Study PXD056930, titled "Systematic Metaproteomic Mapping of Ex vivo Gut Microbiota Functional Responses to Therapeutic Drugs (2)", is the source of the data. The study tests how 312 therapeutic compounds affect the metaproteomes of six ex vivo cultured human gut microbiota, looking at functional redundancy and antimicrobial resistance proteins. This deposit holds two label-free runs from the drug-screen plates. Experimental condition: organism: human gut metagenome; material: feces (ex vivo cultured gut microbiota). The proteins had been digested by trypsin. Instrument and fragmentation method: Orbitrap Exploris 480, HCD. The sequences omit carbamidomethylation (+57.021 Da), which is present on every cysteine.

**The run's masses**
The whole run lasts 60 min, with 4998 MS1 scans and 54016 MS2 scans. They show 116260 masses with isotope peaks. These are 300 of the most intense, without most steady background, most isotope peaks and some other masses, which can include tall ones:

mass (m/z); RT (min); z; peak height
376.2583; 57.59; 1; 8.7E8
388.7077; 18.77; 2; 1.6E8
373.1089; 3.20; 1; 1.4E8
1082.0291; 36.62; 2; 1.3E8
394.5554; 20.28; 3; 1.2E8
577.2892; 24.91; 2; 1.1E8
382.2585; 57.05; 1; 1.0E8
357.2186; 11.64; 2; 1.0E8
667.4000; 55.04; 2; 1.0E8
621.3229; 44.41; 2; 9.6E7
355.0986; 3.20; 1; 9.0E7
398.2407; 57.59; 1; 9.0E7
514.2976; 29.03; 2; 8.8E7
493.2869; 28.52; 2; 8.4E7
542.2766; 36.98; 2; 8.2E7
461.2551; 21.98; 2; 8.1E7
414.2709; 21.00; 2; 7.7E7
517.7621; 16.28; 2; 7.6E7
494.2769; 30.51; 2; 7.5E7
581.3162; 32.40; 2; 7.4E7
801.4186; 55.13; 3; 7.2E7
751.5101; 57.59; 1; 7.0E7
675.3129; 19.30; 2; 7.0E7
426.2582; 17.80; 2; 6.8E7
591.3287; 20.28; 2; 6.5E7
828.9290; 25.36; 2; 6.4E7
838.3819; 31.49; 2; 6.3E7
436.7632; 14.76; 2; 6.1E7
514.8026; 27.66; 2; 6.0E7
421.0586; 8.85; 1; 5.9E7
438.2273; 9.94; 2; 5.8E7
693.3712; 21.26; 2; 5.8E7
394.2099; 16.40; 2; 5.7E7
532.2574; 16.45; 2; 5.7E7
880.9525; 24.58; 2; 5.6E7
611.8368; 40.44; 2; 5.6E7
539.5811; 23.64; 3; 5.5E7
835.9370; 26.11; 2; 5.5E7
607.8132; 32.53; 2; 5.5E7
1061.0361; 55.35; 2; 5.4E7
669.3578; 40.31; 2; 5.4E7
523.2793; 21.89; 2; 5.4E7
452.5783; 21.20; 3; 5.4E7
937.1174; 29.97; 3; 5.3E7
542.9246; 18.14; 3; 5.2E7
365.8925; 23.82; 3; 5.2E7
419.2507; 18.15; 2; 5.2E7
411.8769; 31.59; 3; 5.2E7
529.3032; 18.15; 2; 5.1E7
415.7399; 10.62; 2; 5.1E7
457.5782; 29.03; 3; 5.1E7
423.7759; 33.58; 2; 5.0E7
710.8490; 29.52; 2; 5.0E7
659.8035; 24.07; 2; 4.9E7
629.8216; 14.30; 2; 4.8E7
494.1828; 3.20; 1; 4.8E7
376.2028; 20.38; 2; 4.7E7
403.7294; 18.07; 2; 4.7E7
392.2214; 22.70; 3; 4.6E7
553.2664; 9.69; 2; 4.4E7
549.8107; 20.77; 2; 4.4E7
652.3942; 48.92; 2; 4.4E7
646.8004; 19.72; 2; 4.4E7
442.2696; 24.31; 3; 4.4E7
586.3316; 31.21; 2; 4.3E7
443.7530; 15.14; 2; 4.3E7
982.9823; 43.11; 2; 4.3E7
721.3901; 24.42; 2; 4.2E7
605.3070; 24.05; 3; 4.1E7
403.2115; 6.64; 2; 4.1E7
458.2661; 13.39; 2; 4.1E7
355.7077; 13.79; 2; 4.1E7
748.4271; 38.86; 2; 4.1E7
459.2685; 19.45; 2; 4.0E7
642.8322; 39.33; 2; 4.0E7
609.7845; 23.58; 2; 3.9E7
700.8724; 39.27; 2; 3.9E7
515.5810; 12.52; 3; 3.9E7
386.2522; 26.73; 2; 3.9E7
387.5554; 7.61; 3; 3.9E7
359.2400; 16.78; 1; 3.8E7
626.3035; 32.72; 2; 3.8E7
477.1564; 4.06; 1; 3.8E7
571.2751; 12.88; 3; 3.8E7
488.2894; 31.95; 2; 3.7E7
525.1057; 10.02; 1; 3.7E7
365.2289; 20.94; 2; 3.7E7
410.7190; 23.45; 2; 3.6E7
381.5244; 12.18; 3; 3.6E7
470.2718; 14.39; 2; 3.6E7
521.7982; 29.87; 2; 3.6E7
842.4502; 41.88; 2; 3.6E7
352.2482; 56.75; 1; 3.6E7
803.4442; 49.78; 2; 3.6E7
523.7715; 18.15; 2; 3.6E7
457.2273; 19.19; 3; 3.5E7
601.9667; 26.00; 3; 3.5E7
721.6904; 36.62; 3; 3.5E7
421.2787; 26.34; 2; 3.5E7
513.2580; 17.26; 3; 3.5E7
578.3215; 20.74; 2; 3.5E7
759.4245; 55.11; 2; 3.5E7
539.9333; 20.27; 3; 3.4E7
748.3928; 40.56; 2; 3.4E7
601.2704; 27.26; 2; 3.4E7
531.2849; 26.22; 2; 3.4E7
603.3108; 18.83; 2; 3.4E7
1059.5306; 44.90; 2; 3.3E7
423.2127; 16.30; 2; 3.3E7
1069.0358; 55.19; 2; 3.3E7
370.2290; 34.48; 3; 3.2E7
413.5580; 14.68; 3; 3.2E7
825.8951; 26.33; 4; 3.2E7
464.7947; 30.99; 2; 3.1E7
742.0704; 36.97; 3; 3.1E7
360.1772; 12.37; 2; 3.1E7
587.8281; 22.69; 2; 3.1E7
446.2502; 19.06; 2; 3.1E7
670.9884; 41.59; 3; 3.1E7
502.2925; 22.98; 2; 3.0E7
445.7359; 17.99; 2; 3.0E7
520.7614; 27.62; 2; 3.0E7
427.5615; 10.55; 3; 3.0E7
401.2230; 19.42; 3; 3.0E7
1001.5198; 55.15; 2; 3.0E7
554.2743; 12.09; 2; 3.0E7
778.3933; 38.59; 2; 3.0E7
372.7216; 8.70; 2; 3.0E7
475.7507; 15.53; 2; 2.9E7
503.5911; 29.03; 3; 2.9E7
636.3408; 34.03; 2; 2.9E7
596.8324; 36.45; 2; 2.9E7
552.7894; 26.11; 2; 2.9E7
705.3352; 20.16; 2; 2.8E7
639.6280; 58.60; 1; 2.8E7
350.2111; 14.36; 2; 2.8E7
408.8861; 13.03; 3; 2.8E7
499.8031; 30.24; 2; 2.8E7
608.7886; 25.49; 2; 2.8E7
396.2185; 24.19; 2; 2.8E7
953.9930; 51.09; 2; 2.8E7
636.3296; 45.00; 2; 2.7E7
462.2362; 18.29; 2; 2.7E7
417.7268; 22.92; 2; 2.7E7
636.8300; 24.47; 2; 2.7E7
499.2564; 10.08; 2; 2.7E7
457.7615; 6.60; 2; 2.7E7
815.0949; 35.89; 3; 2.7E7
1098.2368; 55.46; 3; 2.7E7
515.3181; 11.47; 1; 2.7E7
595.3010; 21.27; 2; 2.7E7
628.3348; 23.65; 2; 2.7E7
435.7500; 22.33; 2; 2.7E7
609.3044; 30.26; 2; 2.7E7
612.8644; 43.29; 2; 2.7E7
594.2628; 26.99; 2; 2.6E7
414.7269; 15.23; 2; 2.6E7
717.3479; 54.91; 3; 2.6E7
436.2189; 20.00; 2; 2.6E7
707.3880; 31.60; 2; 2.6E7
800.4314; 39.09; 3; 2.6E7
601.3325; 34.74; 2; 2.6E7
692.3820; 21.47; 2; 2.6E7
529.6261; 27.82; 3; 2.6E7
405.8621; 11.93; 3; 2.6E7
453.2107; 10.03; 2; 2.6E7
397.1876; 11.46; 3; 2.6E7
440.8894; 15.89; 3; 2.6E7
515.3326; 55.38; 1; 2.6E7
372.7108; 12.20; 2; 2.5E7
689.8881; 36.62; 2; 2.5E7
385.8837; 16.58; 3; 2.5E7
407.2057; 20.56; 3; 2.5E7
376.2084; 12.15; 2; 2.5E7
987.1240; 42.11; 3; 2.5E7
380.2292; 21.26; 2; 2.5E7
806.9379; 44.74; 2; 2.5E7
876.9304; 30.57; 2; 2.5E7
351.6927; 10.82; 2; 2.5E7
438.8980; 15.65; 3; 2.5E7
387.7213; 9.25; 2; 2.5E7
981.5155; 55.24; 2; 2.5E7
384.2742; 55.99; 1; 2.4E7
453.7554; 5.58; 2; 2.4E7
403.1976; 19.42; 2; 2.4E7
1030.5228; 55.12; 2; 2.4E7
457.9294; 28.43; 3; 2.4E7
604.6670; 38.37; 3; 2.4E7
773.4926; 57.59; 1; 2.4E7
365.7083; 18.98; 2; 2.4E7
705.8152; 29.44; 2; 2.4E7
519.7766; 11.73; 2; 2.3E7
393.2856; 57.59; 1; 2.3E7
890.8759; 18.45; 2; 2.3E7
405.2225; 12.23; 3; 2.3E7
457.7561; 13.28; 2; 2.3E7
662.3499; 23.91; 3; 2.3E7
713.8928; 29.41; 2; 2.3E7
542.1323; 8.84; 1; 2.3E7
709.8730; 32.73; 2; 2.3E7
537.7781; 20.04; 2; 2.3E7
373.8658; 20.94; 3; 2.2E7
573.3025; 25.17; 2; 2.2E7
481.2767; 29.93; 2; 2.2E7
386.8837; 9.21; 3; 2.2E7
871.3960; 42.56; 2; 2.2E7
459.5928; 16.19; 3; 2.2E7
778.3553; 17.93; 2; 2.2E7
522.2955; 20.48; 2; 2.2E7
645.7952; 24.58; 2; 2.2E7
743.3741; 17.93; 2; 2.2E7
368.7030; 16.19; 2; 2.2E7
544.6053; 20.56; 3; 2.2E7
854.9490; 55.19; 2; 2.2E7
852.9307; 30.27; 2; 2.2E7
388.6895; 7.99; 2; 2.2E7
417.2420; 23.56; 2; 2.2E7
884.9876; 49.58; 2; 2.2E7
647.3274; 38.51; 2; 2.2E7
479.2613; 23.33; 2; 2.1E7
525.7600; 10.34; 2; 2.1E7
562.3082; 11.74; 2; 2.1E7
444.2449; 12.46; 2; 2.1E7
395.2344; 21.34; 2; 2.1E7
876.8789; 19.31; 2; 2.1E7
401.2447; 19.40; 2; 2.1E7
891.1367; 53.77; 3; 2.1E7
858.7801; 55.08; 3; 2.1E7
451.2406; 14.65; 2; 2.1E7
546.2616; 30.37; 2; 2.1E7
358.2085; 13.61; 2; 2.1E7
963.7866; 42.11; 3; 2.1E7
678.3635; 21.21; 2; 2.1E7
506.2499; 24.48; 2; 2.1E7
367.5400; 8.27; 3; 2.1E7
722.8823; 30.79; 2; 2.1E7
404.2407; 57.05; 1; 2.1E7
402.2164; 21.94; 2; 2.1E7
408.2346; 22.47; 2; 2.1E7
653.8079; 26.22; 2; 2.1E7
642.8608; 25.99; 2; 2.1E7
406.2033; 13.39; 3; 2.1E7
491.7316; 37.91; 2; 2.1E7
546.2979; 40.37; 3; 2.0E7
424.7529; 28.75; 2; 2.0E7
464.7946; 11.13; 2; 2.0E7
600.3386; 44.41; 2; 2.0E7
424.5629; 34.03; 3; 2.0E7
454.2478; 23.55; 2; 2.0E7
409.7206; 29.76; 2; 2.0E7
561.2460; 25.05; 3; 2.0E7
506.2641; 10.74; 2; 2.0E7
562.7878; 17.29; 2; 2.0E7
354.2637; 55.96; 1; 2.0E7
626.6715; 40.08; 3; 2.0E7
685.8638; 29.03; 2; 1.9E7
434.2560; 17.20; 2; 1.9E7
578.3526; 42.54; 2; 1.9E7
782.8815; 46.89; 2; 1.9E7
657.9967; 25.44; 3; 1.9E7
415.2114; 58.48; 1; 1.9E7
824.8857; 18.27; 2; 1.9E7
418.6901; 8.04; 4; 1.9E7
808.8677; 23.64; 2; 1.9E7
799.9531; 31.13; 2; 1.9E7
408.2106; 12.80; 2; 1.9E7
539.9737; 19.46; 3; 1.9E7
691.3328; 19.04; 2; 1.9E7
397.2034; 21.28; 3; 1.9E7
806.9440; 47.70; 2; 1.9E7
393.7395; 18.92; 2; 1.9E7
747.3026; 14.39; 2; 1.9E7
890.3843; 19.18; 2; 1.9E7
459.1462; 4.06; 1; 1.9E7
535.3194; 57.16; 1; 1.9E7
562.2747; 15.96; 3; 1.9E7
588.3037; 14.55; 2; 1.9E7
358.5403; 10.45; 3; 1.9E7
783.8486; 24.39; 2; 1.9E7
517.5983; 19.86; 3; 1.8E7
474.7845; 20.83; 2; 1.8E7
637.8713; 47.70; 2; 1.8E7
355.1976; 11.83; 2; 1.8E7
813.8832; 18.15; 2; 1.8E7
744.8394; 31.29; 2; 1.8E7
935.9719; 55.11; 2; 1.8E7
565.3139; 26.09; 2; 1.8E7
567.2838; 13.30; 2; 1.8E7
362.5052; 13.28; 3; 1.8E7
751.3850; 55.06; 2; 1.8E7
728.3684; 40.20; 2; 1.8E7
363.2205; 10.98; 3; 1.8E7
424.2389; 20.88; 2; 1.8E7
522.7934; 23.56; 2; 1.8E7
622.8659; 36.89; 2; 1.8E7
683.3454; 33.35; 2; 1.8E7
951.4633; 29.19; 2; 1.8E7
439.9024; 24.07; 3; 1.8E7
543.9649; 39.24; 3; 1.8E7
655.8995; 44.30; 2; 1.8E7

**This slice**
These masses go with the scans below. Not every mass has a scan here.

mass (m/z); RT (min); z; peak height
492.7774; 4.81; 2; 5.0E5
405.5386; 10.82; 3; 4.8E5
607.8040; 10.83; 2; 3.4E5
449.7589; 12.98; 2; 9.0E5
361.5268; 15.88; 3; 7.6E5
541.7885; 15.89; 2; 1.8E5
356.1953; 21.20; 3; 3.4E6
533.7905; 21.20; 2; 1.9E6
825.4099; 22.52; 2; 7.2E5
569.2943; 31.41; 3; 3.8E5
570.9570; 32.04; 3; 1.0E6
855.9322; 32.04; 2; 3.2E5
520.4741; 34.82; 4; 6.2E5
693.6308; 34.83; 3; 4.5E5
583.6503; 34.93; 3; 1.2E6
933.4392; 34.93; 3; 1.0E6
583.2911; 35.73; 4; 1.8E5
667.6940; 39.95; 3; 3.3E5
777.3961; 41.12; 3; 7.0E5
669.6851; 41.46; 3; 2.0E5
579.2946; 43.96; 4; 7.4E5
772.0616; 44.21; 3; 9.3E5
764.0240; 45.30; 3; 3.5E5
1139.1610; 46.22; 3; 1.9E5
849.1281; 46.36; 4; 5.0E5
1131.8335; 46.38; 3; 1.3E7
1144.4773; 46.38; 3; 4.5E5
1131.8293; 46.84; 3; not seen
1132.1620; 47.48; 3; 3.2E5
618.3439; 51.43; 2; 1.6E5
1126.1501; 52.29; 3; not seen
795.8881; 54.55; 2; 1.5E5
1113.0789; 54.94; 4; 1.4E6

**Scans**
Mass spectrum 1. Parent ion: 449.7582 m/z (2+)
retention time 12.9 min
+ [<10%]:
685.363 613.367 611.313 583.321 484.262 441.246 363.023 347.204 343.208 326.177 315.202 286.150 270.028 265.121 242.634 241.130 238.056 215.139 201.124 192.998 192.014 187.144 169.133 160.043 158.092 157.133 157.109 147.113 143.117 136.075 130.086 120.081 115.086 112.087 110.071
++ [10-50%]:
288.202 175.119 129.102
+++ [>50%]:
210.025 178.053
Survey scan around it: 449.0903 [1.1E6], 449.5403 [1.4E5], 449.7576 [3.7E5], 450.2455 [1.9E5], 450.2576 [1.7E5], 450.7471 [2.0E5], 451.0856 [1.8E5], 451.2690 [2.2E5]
Leading candidate: REPVELR [90%]
Fragment matches: y1 = 175.119; y2 = 288.202; y5 = 613.367; b2 = 286.150; b5 = 611.313; y1-H2O = 157.109; y1-NH3 = 158.092; a5 = 583.321; precursor-NH3^2 = 441.246; imm(R-NH3) = 112.087

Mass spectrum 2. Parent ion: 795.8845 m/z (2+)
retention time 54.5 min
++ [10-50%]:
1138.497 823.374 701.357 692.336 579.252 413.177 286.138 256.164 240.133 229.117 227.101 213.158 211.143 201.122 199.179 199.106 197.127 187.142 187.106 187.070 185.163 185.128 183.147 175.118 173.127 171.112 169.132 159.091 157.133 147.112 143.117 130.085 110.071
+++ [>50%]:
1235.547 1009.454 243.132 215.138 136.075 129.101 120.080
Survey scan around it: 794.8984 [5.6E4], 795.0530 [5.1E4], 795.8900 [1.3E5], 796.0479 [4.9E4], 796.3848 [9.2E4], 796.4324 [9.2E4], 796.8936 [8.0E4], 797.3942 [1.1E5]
Leading candidate: ELLPEWMIGMTDR [99%]
Fragment matches: y1 = 175.118; y5 = 579.252; y6 = 692.336; y7 = 823.374; y8 = 1009.454; y9 = 1138.497; y10 = 1235.547; b2 = 243.132; a2 = 215.138; PEW internal = 413.177; imm(W) = 159.091

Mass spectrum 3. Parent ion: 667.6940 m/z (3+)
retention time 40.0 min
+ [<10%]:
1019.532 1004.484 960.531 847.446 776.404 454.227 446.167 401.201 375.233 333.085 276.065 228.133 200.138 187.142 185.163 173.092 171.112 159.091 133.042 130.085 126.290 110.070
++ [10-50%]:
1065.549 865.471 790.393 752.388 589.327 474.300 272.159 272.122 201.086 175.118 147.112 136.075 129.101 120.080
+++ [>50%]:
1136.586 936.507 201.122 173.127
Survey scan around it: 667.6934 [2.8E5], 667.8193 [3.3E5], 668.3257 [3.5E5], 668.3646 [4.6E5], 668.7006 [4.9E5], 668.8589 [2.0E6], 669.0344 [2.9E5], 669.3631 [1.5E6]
Leading candidate: KLMANIEAALEKGDVEAAK [60%]
Fragment matches: y1 = 147.112; y1-H2O = 129.101; y1-NH3 = 130.085; y2-H2O = 200.138; y2-NH3 = 201.122; y3-NH3 = 272.159; y4-NH3 = 401.201

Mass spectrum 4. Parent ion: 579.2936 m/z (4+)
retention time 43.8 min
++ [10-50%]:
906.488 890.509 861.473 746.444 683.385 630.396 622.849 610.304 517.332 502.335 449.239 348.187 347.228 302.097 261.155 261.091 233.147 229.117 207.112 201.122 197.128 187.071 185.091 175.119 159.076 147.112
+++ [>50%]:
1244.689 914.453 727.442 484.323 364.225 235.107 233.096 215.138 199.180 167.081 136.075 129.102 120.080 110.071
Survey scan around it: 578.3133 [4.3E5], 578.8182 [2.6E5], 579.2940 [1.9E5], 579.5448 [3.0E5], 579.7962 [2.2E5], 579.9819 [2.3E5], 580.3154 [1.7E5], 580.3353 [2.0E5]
Leading candidate: EMLLDAMEHPEKYPQLTIR [90%]
Fragment matches: y1 = 175.119; y4 = 502.335; y5 = 630.396; y6 = 727.442; y6^2 = 364.225; y7 = 890.509; y10 = 1244.689; y10^2 = 622.849; y15^2 = 914.453; b2 = 261.091; y4-H2O = 484.323; a2 = 233.096; DA-CO internal = 159.076; DA internal = 187.071; LT-H2O internal = 197.128; LD-CO internal = 201.122; LT internal = 215.138; LD internal = 229.117; imm(H) = 110.071; imm(Y) = 136.075

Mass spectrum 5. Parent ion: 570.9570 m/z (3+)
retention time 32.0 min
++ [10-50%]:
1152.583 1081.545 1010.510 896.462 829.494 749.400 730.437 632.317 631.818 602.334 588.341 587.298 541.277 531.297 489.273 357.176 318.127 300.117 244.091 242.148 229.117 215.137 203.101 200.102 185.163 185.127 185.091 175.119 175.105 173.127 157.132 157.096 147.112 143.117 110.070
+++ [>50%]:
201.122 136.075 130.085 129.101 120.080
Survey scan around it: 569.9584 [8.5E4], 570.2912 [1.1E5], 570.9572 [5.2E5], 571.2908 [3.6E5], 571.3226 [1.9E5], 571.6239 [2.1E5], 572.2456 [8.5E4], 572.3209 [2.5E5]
Leading candidate: TTDIQAANFFANNKR [99%]
Fragment matches: y1 = 175.119; y4 = 531.297; y5 = 602.334; y6 = 749.400; y7 = 896.462; y8 = 1010.510; y9 = 1081.545; y9^2 = 541.277; y10 = 1152.583; b2 = 203.101; b3 = 318.127; y11-NH3^2 = 632.317; b2-H2O = 185.091; b3-H2O = 300.117; a2 = 175.105; QA internal = 200.102; DI-CO internal = 201.122; DI internal = 229.117; IQ internal = 242.148; DIQ internal = 357.176; imm(F) = 120.080

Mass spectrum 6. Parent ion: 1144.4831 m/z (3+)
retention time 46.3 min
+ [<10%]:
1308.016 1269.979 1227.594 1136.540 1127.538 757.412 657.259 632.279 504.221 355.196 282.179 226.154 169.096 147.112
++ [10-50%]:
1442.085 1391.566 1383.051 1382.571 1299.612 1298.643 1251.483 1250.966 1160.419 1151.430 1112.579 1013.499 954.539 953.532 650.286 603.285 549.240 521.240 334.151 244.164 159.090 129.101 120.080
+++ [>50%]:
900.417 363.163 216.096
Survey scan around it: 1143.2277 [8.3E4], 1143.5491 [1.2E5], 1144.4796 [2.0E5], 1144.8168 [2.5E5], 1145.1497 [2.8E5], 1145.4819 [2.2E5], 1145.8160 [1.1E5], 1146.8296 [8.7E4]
Leading candidate: TNFWTPALAEASGEGCQCDADVLPAEACQPK with a calcium ion in place of two protons (+37.947 Da); the site is not settled [40%]
Fragment matches: y1 = 147.112; y2 = 244.164; y5 = 603.285; y8 = 900.417; y9 = 1013.499; y10 = 1112.579; y11 = 1227.594; y12 = 1298.643; y23^2 = 1250.966; y26^2 = 1391.566; y27^2 = 1442.085; b2 = 216.096; b3 = 363.163; b4 = 549.240; b5 = 650.286; y1-H2O = 129.101; y2-H2O = 226.154; y3-NH3 = 355.196; y26-H2O^2 = 1382.571; y26-NH3^2 = 1383.051; b5-H2O = 632.279; PA internal = 169.096; PAL internal = 282.179; FW internal = 334.151; PAEACQ internal = 657.259; imm(F) = 120.080; imm(W) = 159.090

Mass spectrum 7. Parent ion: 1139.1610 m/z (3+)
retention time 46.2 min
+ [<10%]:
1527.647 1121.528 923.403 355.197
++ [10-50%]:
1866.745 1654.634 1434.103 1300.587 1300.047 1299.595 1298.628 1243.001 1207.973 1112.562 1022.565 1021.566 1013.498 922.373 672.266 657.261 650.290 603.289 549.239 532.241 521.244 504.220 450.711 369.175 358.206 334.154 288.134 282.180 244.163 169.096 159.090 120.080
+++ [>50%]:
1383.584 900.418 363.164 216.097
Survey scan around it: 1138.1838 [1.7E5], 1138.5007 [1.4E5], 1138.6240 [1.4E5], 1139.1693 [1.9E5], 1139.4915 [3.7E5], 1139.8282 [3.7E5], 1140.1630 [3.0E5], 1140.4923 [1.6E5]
Leading candidate: TNFWTPALAEASGEGCQCDADVLPAEACQPK with a sodium ion in place of a proton (+21.982 Da); the site is not settled [40%]
Fragment matches: y2 = 244.163; y5 = 603.289; y8 = 900.418; y8^2 = 450.711; y9 = 1013.498; y10 = 1112.562; y12 = 1298.628; y23^2 = 1243.001; y26^2 = 1383.584; y27^2 = 1434.103; b2 = 216.097; b3 = 363.164; b4 = 549.239; b5 = 650.290; y3-NH3 = 355.197; y16-H2O^2 = 922.373; a4 = 521.244; PA internal = 169.096; PAL internal = 282.180; WT internal = 288.134; FW internal = 334.154; PAEA internal = 369.175; PAEACQ internal = 657.261; imm(F) = 120.080; imm(W) = 159.090

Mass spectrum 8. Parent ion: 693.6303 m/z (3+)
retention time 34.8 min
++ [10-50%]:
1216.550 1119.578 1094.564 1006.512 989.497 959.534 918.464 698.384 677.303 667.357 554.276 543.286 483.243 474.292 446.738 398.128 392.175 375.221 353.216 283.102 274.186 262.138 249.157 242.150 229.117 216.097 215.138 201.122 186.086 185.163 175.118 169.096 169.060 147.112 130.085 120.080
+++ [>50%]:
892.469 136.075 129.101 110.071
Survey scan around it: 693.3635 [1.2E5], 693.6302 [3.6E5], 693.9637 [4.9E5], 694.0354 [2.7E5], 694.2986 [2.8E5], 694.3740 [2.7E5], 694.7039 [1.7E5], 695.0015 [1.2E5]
Leading candidate: EGNDFYHEMEESHVLDK [90%]
Fragment matches: y1 = 147.112; y2 = 262.138; y3 = 375.221; y4 = 474.292; y6 = 698.384; y10 = 1216.550; y11^2 = 677.303; y1-H2O = 129.101; y1-NH3 = 130.085; b2-H2O = 169.060; b3-H2O = 283.102; b4-H2O = 398.128; LD-CO internal = 201.122; LD internal = 229.117; imm(H) = 110.071; imm(F) = 120.080; imm(Y) = 136.075

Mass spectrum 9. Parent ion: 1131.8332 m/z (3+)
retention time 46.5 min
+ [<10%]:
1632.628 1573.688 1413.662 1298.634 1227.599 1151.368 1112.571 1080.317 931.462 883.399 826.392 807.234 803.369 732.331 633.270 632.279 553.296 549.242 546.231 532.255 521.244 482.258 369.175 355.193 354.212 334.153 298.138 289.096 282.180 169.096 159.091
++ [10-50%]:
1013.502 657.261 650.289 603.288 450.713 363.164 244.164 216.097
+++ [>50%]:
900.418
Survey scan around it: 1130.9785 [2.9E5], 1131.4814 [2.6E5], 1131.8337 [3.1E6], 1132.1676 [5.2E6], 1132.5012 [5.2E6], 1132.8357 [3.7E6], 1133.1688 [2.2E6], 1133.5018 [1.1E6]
Leading candidate: TNFWTPALAEASGEGCQCDADVLPAEACQPK [99%]
Fragment matches: y2 = 244.164; y4 = 532.255; y5 = 603.288; y6 = 732.331; y7 = 803.369; y8 = 900.418; y8^2 = 450.713; y9 = 1013.502; y10 = 1112.571; y11 = 1227.599; y12 = 1298.634; y13 = 1413.662; y14 = 1573.688; b2 = 216.097; b3 = 363.164; b4 = 549.242; b5 = 650.289; b8 = 931.462; y3-H2O = 354.212; y3-NH3 = 355.193; y8-NH3 = 883.399; b5-H2O = 632.279; PA internal = 169.096; PAL internal = 282.180; CQ internal = 289.096; PAE internal = 298.138; FW internal = 334.153; PAEA internal = 369.175; PALAE internal = 482.258; PALAEA internal = 553.296; PAEACQ internal = 657.261; imm(W) = 159.091

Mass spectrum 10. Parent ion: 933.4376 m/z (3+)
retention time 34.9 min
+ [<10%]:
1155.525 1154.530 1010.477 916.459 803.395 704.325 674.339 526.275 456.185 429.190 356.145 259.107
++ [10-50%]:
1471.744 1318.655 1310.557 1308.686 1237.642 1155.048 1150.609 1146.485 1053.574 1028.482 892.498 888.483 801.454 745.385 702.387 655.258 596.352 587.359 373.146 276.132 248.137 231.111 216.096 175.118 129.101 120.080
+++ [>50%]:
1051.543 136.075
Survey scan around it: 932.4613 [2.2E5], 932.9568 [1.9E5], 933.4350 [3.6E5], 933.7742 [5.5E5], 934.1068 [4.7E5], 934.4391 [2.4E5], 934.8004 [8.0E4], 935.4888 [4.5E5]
Leading candidate: QFNTGSQTADNYYASVYSVDQGVKR [99%]
Fragment matches: y1 = 175.118; y5 = 587.359; y6 = 702.387; y7 = 801.454; y8 = 888.483; y9 = 1051.543; y9^2 = 526.275; y10 = 1150.609; y11 = 1237.642; y12 = 1308.686; y13 = 1471.744; y21^2 = 1154.530; b2 = 276.132; b2-NH3 = 259.107; b3-NH3 = 373.146; a2 = 248.137; NT internal = 216.096; imm(F) = 120.080; imm(Y) = 136.075

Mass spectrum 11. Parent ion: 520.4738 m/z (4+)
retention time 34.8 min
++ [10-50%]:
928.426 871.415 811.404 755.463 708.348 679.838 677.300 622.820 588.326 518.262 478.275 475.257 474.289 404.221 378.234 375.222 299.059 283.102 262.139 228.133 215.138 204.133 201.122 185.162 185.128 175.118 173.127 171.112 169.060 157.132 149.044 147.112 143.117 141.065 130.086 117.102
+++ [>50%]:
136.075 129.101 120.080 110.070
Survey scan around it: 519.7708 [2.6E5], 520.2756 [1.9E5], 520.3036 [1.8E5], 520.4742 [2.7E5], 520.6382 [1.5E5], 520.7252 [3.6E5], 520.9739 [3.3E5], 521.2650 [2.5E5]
Same neutral mass as scan 8, in a different charge state and at about the same time. Recurring here: that scan's y1, y2, y3, y4 and y11^2.
Leading candidate: EGNDFYHEMEESHVLDK [90%]
Fragment matches: y1 = 147.112; y2 = 262.139; y3 = 375.222; y4 = 474.289; y11^2 = 677.300; y1-H2O = 129.101; y1-NH3 = 130.086; b2-H2O = 169.060; b3-H2O = 283.102; imm(H) = 110.070; imm(F) = 120.080; imm(Y) = 136.075

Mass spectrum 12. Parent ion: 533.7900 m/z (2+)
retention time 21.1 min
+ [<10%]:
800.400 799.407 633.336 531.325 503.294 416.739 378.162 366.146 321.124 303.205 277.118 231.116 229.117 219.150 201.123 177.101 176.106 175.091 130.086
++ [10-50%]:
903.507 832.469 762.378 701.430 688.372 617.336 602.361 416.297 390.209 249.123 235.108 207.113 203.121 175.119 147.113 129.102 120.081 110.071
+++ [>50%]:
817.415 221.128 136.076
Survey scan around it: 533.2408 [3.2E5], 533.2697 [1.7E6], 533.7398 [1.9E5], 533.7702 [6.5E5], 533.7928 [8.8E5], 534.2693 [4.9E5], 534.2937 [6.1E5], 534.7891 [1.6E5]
Leading candidate: YAMVADIKR [99%]
Fragment matches: y1 = 175.119; y3 = 416.297; y4 = 531.325; y5 = 602.361; y6 = 701.430; y7 = 832.469; y7^2 = 416.739; y8 = 903.507; b2 = 235.108; b3 = 366.146; a2 = 207.113; DI-CO internal = 201.123; MV-CO internal = 203.121; DI internal = 229.117; MV internal = 231.116; imm(Y) = 136.076
Another precursor seems to contribute: TFEANIGGTR (2+, m/z 533.27): b2 = 249.123; b3 = 378.162; y4 = 390.209; y5 = 503.294; y6 = 617.336; y7 = 688.372; y8 = 817.415

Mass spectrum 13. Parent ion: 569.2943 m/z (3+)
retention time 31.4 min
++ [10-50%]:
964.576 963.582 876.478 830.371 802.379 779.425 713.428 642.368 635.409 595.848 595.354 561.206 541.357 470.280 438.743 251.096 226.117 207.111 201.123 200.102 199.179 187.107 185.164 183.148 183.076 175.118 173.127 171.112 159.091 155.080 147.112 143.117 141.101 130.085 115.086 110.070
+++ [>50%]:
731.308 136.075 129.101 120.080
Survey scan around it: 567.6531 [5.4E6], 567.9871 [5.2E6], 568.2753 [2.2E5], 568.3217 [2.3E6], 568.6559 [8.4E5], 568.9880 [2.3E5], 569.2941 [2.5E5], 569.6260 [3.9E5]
Leading candidate: RCDEIGVPSTTLMVK [90%]
Fragment matches: y1 = 147.112; y7 = 779.425; y8 = 876.478; y8^2 = 438.743; b4 = 561.206; b6 = 731.308; b7 = 830.371; y1-H2O = 129.101; y1-NH3 = 130.085; a7 = 802.379

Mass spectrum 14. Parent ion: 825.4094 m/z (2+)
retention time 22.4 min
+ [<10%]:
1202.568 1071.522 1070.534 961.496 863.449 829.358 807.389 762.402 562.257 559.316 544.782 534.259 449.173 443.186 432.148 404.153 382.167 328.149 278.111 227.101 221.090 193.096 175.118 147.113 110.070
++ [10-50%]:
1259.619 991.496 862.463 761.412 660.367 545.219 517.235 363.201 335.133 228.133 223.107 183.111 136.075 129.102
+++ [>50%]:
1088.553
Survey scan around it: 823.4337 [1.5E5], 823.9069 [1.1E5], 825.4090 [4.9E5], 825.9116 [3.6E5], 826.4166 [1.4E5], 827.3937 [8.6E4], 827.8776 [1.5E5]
Leading candidate: IGGYGNPETTTGGNALK [99%]
Fragment matches: y1 = 147.113; y6 = 559.316; y7 = 660.367; y8 = 761.412; y9 = 862.463; y10 = 991.496; y11 = 1088.553; y11^2 = 544.782; y13 = 1259.619; b3 = 228.133; b6 = 562.257; y1-H2O = 129.102; y11-H2O = 1070.534; y11-NH3 = 1071.522; GY-CO internal = 193.096; GY internal = 221.090; PE internal = 227.101; GGY internal = 278.111; PET internal = 328.149; YGN internal = 335.133; imm(Y) = 136.075

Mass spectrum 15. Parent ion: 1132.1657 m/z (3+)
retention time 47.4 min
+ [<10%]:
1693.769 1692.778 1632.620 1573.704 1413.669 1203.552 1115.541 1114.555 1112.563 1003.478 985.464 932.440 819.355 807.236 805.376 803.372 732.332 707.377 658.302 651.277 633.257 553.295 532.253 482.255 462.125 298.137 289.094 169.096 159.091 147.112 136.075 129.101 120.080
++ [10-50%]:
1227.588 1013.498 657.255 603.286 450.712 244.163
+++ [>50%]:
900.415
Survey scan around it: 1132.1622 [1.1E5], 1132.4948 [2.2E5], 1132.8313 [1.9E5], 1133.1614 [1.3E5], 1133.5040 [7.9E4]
Compared with scan 9, this peptide measures about 1.00 Da heavier. Shared peaks include scan 9's y7, y8, y8^2, y9, y10, y11, y13 and y14. Moved by the same mass: scan 9's b5 to 651.277, b8 to 932.440.
Leading candidate: TN[+0.9840]FWTPALAEASGEGCQCDADVLPAEACQPK [90%]
Fragment matches: y1 = 147.112; y2 = 244.163; y4 = 532.253; y5 = 603.286; y6 = 732.332; y7 = 803.372; y8 = 900.415; y8^2 = 450.712; y9 = 1013.498; y10 = 1112.563; y11 = 1227.588; y13 = 1413.669; y14 = 1573.704; b5 = 651.277; b7 = 819.355; b8 = 932.440; b9 = 1003.478; b11 = 1203.552; y1-H2O = 129.101; b5-H2O = 633.257; b9-H2O = 985.464; PA internal = 169.096; CQ internal = 289.094; PAE internal = 298.137; CDAD internal = 462.125; PALAE internal = 482.255; PALAEA internal = 553.295; PAEACQ internal = 657.255; imm(F) = 120.080; imm(W) = 159.091

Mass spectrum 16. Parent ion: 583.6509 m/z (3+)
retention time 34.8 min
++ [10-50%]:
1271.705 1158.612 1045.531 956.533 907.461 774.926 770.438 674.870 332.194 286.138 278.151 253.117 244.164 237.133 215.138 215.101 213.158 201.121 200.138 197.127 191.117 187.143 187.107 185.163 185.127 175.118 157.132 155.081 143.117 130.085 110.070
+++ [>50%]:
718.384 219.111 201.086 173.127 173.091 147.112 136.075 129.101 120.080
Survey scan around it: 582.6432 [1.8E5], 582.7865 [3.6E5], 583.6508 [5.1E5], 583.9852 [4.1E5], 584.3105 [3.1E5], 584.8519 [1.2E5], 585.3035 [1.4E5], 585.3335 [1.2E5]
Leading candidate: AELSTIARPYAQGLMK [90%]
Fragment matches: y1 = 147.112; y2 = 278.151; y8 = 907.461; y12^2 = 674.870; y13^2 = 718.384; y14^2 = 774.926; b2 = 201.086; y1-H2O = 129.101; y1-NH3 = 130.085; a2 = 173.091; imm(Y) = 136.075

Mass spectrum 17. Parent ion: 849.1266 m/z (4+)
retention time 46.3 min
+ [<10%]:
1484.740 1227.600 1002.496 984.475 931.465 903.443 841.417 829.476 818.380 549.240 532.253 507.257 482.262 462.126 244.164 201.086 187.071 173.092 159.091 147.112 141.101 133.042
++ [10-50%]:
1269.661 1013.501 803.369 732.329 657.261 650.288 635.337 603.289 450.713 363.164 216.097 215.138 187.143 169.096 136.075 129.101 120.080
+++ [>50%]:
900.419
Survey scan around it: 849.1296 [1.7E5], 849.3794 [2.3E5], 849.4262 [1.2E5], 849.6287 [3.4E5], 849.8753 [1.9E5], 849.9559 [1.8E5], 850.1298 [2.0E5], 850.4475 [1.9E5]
The same neutral mass as scan 9, in a different charge state and at about the same time. Recurring here: scan 9's y4, y5, y6, y7, y8, y8^2, y9 and y11.
Leading candidate: TNFWTPALAEASGEGCQCDADVLPAEACQPK [99%]
Fragment matches: y1 = 147.112; y2 = 244.164; y4 = 532.253; y5 = 603.289; y6 = 732.329; y7 = 803.369; y8 = 900.419; y8^2 = 450.713; y9 = 1013.501; y9^2 = 507.257; y11 = 1227.600; b2 = 216.097; b3 = 363.164; b4 = 549.240; b5 = 650.288; b7 = 818.380; b8 = 931.465; b9 = 1002.496; y1-H2O = 129.101; PA-CO internal = 141.101; PA internal = 169.096; AE-CO internal = 173.092; GE internal = 187.071; AE internal = 201.086; CDAD internal = 462.126; PALAE internal = 482.262; PAEACQ internal = 657.261; imm(F) = 120.080; imm(C(cam)) = 133.042; imm(W) = 159.091

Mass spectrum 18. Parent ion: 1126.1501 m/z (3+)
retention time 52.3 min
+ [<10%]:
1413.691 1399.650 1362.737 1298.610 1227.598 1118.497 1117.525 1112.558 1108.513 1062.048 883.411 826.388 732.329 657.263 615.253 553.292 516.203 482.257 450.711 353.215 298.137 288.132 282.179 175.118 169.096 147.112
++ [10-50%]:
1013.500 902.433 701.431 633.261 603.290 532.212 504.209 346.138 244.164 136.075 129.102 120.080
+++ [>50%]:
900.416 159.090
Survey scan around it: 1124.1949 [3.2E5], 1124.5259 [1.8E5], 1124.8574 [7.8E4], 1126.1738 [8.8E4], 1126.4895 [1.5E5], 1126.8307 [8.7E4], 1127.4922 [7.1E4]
Leading candidate: TN[-17.0265]FWTPALAEASGEGCQCDADVLPAEACQPK [40%]
Fragment matches: y1 = 147.112; y2 = 244.164; y5 = 603.290; y6 = 732.329; y8 = 900.416; y8^2 = 450.711; y9 = 1013.500; y10 = 1112.558; y11 = 1227.598; y12 = 1298.610; b3 = 346.138; b4 = 532.212; b5 = 633.261; y1-H2O = 129.102; b5-H2O = 615.253; PA internal = 169.096; PAL internal = 282.179; WT internal = 288.132; PAE internal = 298.137; PALA internal = 353.215; PALAE internal = 482.257; PALAEA internal = 553.292; PAEACQ internal = 657.263; imm(F) = 120.080; imm(W) = 159.090

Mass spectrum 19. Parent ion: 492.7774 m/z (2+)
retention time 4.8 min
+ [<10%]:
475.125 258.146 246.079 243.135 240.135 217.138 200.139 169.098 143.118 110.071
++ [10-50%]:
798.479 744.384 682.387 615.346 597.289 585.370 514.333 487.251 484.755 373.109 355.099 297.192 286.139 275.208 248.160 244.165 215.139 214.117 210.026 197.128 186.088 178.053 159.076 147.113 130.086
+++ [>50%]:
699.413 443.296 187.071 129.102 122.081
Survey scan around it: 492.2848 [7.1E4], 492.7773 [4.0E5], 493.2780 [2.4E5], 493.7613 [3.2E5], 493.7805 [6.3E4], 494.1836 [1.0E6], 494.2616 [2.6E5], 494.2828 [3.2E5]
Leading candidate: DAVNAAPAKK [99%]
Fragment matches: y1 = 147.113; y2 = 275.208; y4 = 443.296; y5 = 514.333; y6 = 585.370; y7 = 699.413; y8 = 798.479; b2 = 187.071; b3 = 286.139; y1-H2O = 129.102; y1-NH3 = 130.086; y7-NH3 = 682.387; a2 = 159.076; a3 = 258.146; AAP internal = 240.135; PAK internal = 297.192

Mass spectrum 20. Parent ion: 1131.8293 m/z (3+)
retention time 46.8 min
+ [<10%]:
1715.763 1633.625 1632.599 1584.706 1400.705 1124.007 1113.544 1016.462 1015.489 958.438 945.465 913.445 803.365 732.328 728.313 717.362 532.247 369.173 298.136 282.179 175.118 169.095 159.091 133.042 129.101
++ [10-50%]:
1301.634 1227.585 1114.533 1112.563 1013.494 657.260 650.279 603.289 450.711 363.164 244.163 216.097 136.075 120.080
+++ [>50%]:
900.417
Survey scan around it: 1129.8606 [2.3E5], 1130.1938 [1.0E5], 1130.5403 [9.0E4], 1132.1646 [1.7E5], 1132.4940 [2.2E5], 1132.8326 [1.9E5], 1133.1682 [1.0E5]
The same neutral mass as scan 17, in a different charge state. Recurring here: that scan's y4, y5, y6, y7, y8, y8^2, y9 and y11.
Leading candidate: TNFWTPALAEASGEGCQCDADVLPAEACQPK [90%]
Fragment matches: y2 = 244.163; y4 = 532.247; y5 = 603.289; y6 = 732.328; y7 = 803.365; y8 = 900.417; y8^2 = 450.711; y9 = 1013.494; y10 = 1112.563; y11 = 1227.585; b2 = 216.097; b3 = 363.164; b5 = 650.279; y1-H2O = 129.101; b8-H2O = 913.445; b10-H2O = 1113.544; PA internal = 169.095; PAL internal = 282.179; PAE internal = 298.136; PAEA internal = 369.173; PAEACQ internal = 657.260; imm(F) = 120.080; imm(C(cam)) = 133.042; imm(W) = 159.091

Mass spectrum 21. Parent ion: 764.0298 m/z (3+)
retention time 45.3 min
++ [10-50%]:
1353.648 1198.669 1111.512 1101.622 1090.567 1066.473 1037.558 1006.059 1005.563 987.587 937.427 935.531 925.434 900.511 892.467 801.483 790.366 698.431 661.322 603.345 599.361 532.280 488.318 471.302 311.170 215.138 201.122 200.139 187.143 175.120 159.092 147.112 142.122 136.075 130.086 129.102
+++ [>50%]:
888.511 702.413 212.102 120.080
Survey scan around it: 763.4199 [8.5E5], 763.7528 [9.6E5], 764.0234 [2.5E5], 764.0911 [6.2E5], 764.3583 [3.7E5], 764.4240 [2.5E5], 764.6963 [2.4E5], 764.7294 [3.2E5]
Leading candidate: DLEGRPAGEWLEFEEAAQSR [90%]
Fragment matches: y1 = 175.120; y5 = 532.280; y6 = 661.322; y7 = 790.366; y8 = 937.427; y9 = 1066.473; b9 = 925.434; b10 = 1111.512; b12 = 1353.648; a2 = 201.122; imm(F) = 120.080; imm(W) = 159.092
Another precursor seems to contribute: LTGM[+15.9949]AFRVPTPNVSVVDLTVR (3+, m/z 763.42): b2 = 215.138; y4 = 488.318; y5 = 603.345; y6 = 702.413; y7 = 801.483; y8 = 888.511; b8 = 892.467; b10 = 1090.567; y10 = 1101.622; y11 = 1198.669

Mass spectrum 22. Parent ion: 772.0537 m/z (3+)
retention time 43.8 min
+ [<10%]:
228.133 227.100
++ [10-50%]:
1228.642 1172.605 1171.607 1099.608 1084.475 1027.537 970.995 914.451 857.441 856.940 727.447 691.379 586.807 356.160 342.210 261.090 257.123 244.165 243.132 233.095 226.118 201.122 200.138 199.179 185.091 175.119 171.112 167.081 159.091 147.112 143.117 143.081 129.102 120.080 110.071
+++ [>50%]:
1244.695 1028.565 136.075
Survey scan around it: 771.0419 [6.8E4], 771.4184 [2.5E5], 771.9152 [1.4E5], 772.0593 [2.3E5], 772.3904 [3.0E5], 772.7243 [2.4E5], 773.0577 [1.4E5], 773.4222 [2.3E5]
Same neutral mass as scan 4, in a different charge state and at about the same time. Recurring here: that scan's b2, y1, y6, y10 and y15^2.
Leading candidate: EMLLDAMEHPEKYPQLTIR [90%]
Fragment matches: y1 = 175.119; y6 = 727.447; y10 = 1244.695; y11^2 = 691.379; y14^2 = 856.940; y15^2 = 914.451; y16^2 = 970.995; y17^2 = 1027.537; b2 = 261.090; b3-H2O = 356.160; a2 = 233.095; PQ internal = 226.118; PE internal = 227.100; imm(H) = 110.071; imm(Y) = 136.075; y14^2 isotope = 857.441

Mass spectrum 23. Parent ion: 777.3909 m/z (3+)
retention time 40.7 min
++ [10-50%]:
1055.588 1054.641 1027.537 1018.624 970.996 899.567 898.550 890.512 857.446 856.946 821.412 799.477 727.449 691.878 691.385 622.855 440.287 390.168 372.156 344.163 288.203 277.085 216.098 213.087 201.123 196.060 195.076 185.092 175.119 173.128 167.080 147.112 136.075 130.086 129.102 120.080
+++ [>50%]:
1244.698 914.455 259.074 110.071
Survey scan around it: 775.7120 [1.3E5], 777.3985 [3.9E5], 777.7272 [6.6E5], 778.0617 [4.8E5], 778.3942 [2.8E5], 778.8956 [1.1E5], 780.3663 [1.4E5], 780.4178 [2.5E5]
Compared with scan 4, this peptide measures about 16.01 Da heavier. Recurring here: scan 4's y1, y6, y7, y10, y10^2 and y15^2.
Leading candidate: EM[+15.9949]LLDAMEHPEKYPQLTIR [99%]
Fragment matches: y1 = 175.119; y2 = 288.203; y6 = 727.449; y7 = 890.512; y10 = 1244.698; y10^2 = 622.855; y11^2 = 691.385; y13^2 = 821.412; y14^2 = 856.946; y15^2 = 914.455; y16^2 = 970.996; y17^2 = 1027.537; b2 = 277.085; b3 = 390.168; b2-CH4SO = 213.087; b2-H2O = 259.074; b3-H2O = 372.156; imm(H) = 110.071; imm(Y) = 136.075; y14^2 isotope = 857.446

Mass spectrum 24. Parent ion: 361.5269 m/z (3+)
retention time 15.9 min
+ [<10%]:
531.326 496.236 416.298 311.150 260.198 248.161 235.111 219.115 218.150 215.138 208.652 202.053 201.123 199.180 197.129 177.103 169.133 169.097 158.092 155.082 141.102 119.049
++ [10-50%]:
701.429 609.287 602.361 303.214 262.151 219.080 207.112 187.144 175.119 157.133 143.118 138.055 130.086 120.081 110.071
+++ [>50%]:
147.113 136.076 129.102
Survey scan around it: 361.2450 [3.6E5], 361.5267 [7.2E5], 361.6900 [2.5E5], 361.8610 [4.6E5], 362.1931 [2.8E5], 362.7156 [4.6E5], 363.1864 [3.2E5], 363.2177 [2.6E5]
Against scan 12, this peptide measures about 15.99 Da heavier. Recurring here: scan 12's y1, y3, y4, y5 and y6.
Leading candidate: YAM[+15.9949]VADIKR [99%]
Fragment matches: y1 = 175.119; y2 = 303.214; y3 = 416.298; y3^2 = 208.652; y4 = 531.326; y5 = 602.361; y6 = 701.429; y1-NH3 = 158.092; a2 = 207.112; imm(Y) = 136.076

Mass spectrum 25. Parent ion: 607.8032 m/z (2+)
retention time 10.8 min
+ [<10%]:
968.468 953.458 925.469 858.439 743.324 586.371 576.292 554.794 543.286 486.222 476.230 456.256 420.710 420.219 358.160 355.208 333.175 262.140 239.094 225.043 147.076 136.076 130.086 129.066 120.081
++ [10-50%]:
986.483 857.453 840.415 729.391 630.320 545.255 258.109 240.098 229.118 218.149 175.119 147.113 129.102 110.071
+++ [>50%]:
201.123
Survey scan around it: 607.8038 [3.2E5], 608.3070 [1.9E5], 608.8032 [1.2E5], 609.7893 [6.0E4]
Leading candidate: DIEQVSSTHAK [99%]
Fragment matches: y1 = 147.113; y2 = 218.149; y3 = 355.208; y4 = 456.256; y5 = 543.286; y6 = 630.320; y7 = 729.391; y8 = 857.453; y9 = 986.483; b2 = 229.118; b3 = 358.160; b4 = 486.222; y1-H2O = 129.102; y1-NH3 = 130.086; y8-NH3 = 840.415; y8-H2O^2 = 420.219; y8-NH3^2 = 420.710; a2 = 201.123; EQ-H2O internal = 240.098; EQ internal = 258.109; imm(H) = 110.071

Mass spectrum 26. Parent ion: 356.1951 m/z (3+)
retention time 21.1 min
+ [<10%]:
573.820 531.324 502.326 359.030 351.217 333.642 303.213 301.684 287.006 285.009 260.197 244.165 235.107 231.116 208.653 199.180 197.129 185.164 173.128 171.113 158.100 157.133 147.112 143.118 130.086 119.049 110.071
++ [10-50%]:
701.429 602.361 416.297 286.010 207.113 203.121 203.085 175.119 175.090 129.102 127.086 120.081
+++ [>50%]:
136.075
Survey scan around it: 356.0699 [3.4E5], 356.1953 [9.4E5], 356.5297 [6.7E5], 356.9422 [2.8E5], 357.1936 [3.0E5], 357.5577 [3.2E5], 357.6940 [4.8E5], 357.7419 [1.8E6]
The same neutral mass as scan 12, at another charge and at about the same time. Recurring here: scan 12's b2, y1, y3, y4, y5 and y6.
Leading candidate: YAMVADIKR [99%]
Fragment matches: y1 = 175.119; y2 = 303.213; y3 = 416.297; y3^2 = 208.653; y4 = 531.324; y5 = 602.361; y5^2 = 301.684; y6 = 701.429; y6^2 = 351.217; b2 = 235.107; a2 = 207.113; VA-CO internal = 143.118; VA internal = 171.113; AM-CO internal = 175.090; AM internal = 203.085; MV-CO internal = 203.121; MV internal = 231.116; imm(Y) = 136.075

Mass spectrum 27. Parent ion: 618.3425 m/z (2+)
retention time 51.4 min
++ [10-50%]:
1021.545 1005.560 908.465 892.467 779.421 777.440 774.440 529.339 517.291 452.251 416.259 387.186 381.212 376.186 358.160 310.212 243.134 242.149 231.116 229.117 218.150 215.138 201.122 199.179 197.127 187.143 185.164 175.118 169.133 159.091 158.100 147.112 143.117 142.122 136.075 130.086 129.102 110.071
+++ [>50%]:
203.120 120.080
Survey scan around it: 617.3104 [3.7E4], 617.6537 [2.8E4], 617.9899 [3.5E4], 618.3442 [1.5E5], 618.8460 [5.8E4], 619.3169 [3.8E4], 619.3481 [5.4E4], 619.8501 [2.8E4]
Leading candidate: MVLDFLLQEK [99%]
Fragment matches: y1 = 147.112; y4 = 517.291; y6 = 777.440; y7 = 892.467; y8 = 1005.560; b2 = 231.116; y1-H2O = 129.102; y1-NH3 = 130.086; y3-NH3 = 387.186; a2 = 203.120; LDF internal = 376.186; imm(F) = 120.080

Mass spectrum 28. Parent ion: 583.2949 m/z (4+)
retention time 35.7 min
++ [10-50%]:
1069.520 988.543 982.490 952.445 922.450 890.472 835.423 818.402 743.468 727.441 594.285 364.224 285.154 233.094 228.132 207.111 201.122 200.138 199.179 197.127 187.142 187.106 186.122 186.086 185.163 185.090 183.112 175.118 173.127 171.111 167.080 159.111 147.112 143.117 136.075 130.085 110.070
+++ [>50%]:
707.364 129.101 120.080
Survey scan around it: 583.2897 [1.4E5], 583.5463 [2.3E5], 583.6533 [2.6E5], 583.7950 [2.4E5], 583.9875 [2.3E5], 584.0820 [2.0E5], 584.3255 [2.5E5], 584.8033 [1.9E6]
Compared with scan 4, this peptide measures about 16.01 Da heavier. The peaks in common include that scan's y1, y6 and y6^2. Moved by the same mass, divided by the ion's charge: scan 4's y15^2 to 922.450.
Leading candidate: EMLLDAM[+15.9949]EHPEKYPQLTIR [55%]
Fragment matches: y1 = 175.118; y6 = 727.441; y6^2 = 364.224; y15^2 = 922.450; y3-H2O^2 = 186.122; b18-H2O^2 = 1069.520; a2 = 233.094; imm(H) = 110.070; imm(Y) = 136.075

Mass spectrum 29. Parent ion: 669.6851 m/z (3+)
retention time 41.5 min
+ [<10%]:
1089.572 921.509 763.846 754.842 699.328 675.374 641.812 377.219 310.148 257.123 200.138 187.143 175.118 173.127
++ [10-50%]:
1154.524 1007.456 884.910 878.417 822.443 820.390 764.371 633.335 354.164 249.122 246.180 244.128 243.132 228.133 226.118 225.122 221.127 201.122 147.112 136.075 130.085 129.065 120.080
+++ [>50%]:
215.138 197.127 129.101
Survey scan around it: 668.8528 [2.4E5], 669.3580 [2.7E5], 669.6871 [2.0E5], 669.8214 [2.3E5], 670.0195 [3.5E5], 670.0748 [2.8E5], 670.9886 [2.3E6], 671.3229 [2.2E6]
Leading candidate: ININTECQLVFAEATRK [90%]
Fragment matches: y1 = 147.112; y6 = 675.374; y7 = 822.443; y8 = 921.509; b2 = 228.133; y1-H2O = 129.101; y1-NH3 = 130.085; a2 = 200.138; imm(F) = 120.080

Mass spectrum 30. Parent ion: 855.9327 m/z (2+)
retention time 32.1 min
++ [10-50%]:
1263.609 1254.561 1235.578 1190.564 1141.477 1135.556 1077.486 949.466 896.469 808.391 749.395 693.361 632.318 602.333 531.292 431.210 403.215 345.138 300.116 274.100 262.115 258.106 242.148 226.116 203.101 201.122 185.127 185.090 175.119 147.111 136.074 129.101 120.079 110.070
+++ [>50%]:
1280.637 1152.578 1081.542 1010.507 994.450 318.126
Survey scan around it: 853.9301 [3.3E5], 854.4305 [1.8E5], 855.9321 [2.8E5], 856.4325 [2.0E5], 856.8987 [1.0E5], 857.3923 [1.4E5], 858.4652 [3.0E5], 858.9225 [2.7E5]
Same neutral mass as scan 5, in a different charge state and at about the same time. Shared peaks include that scan's y1, y4, y5, y6, y7, y8, y9 and y10.
Leading candidate: TTDIQAANFFANNKR [99%]
Fragment matches: y1 = 175.119; y4 = 531.292; y5 = 602.333; y6 = 749.395; y7 = 896.469; y8 = 1010.507; y9 = 1081.542; y10 = 1152.578; y11 = 1280.637; b2 = 203.101; b3 = 318.126; b4 = 431.210; y10-NH3 = 1135.556; y11-NH3 = 1263.609; b2-H2O = 185.090; b3-H2O = 300.116; a4 = 403.215; IQ internal = 242.148; NF internal = 262.115; imm(F) = 120.079

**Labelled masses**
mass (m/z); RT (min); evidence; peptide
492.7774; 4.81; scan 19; DAVNAAPAKK
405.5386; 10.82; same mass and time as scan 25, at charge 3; DIEQVSSTHAK
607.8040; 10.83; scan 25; DIEQVSSTHAK
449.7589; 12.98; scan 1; REPVELR
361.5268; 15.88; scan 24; YAM[+15.9949]VADIKR
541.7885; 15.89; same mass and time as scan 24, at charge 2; YAM[+15.9949]VADIKR
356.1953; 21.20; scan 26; YAMVADIKR
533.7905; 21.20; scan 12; YAMVADIKR
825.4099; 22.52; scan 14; IGGYGNPETTTGGNALK
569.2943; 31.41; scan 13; RCDEIGVPSTTLMVK
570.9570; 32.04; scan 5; TTDIQAANFFANNKR
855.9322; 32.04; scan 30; TTDIQAANFFANNKR
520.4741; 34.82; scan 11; EGNDFYHEMEESHVLDK
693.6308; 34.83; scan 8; EGNDFYHEMEESHVLDK
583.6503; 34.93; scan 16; AELSTIARPYAQGLMK
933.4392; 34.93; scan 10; QFNTGSQTADNYYASVYSVDQGVKR
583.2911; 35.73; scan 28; EMLLDAM[+15.9949]EHPEKYPQLTIR (uncertain)
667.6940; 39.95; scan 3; KLMANIEAALEKGDVEAAK (uncertain)
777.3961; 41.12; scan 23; EM[+15.9949]LLDAMEHPEKYPQLTIR
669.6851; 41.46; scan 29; ININTECQLVFAEATRK
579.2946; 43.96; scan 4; EMLLDAMEHPEKYPQLTIR
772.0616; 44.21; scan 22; EMLLDAMEHPEKYPQLTIR
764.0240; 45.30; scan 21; DLEGRPAGEWLEFEEAAQSR
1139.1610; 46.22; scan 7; TNFWTPALAEASGEGCQCDADVLPAEACQPK plus a sodium ion in place of a proton (+21.982 Da), site not determined (only a guess)
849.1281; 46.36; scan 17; TNFWTPALAEASGEGCQCDADVLPAEACQPK
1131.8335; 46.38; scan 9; TNFWTPALAEASGEGCQCDADVLPAEACQPK
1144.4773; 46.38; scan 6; TNFWTPALAEASGEGCQCDADVLPAEACQPK, carrying a calcium ion in place of two protons (+37.947 Da) at an undetermined site (only a guess)
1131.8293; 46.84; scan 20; TNFWTPALAEASGEGCQCDADVLPAEACQPK
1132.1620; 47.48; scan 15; TN[+0.9840]FWTPALAEASGEGCQCDADVLPAEACQPK
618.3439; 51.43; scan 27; MVLDFLLQEK
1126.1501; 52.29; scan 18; TN[-17.0265]FWTPALAEASGEGCQCDADVLPAEACQPK (only a guess)
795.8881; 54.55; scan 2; ELLPEWMIGMTDR
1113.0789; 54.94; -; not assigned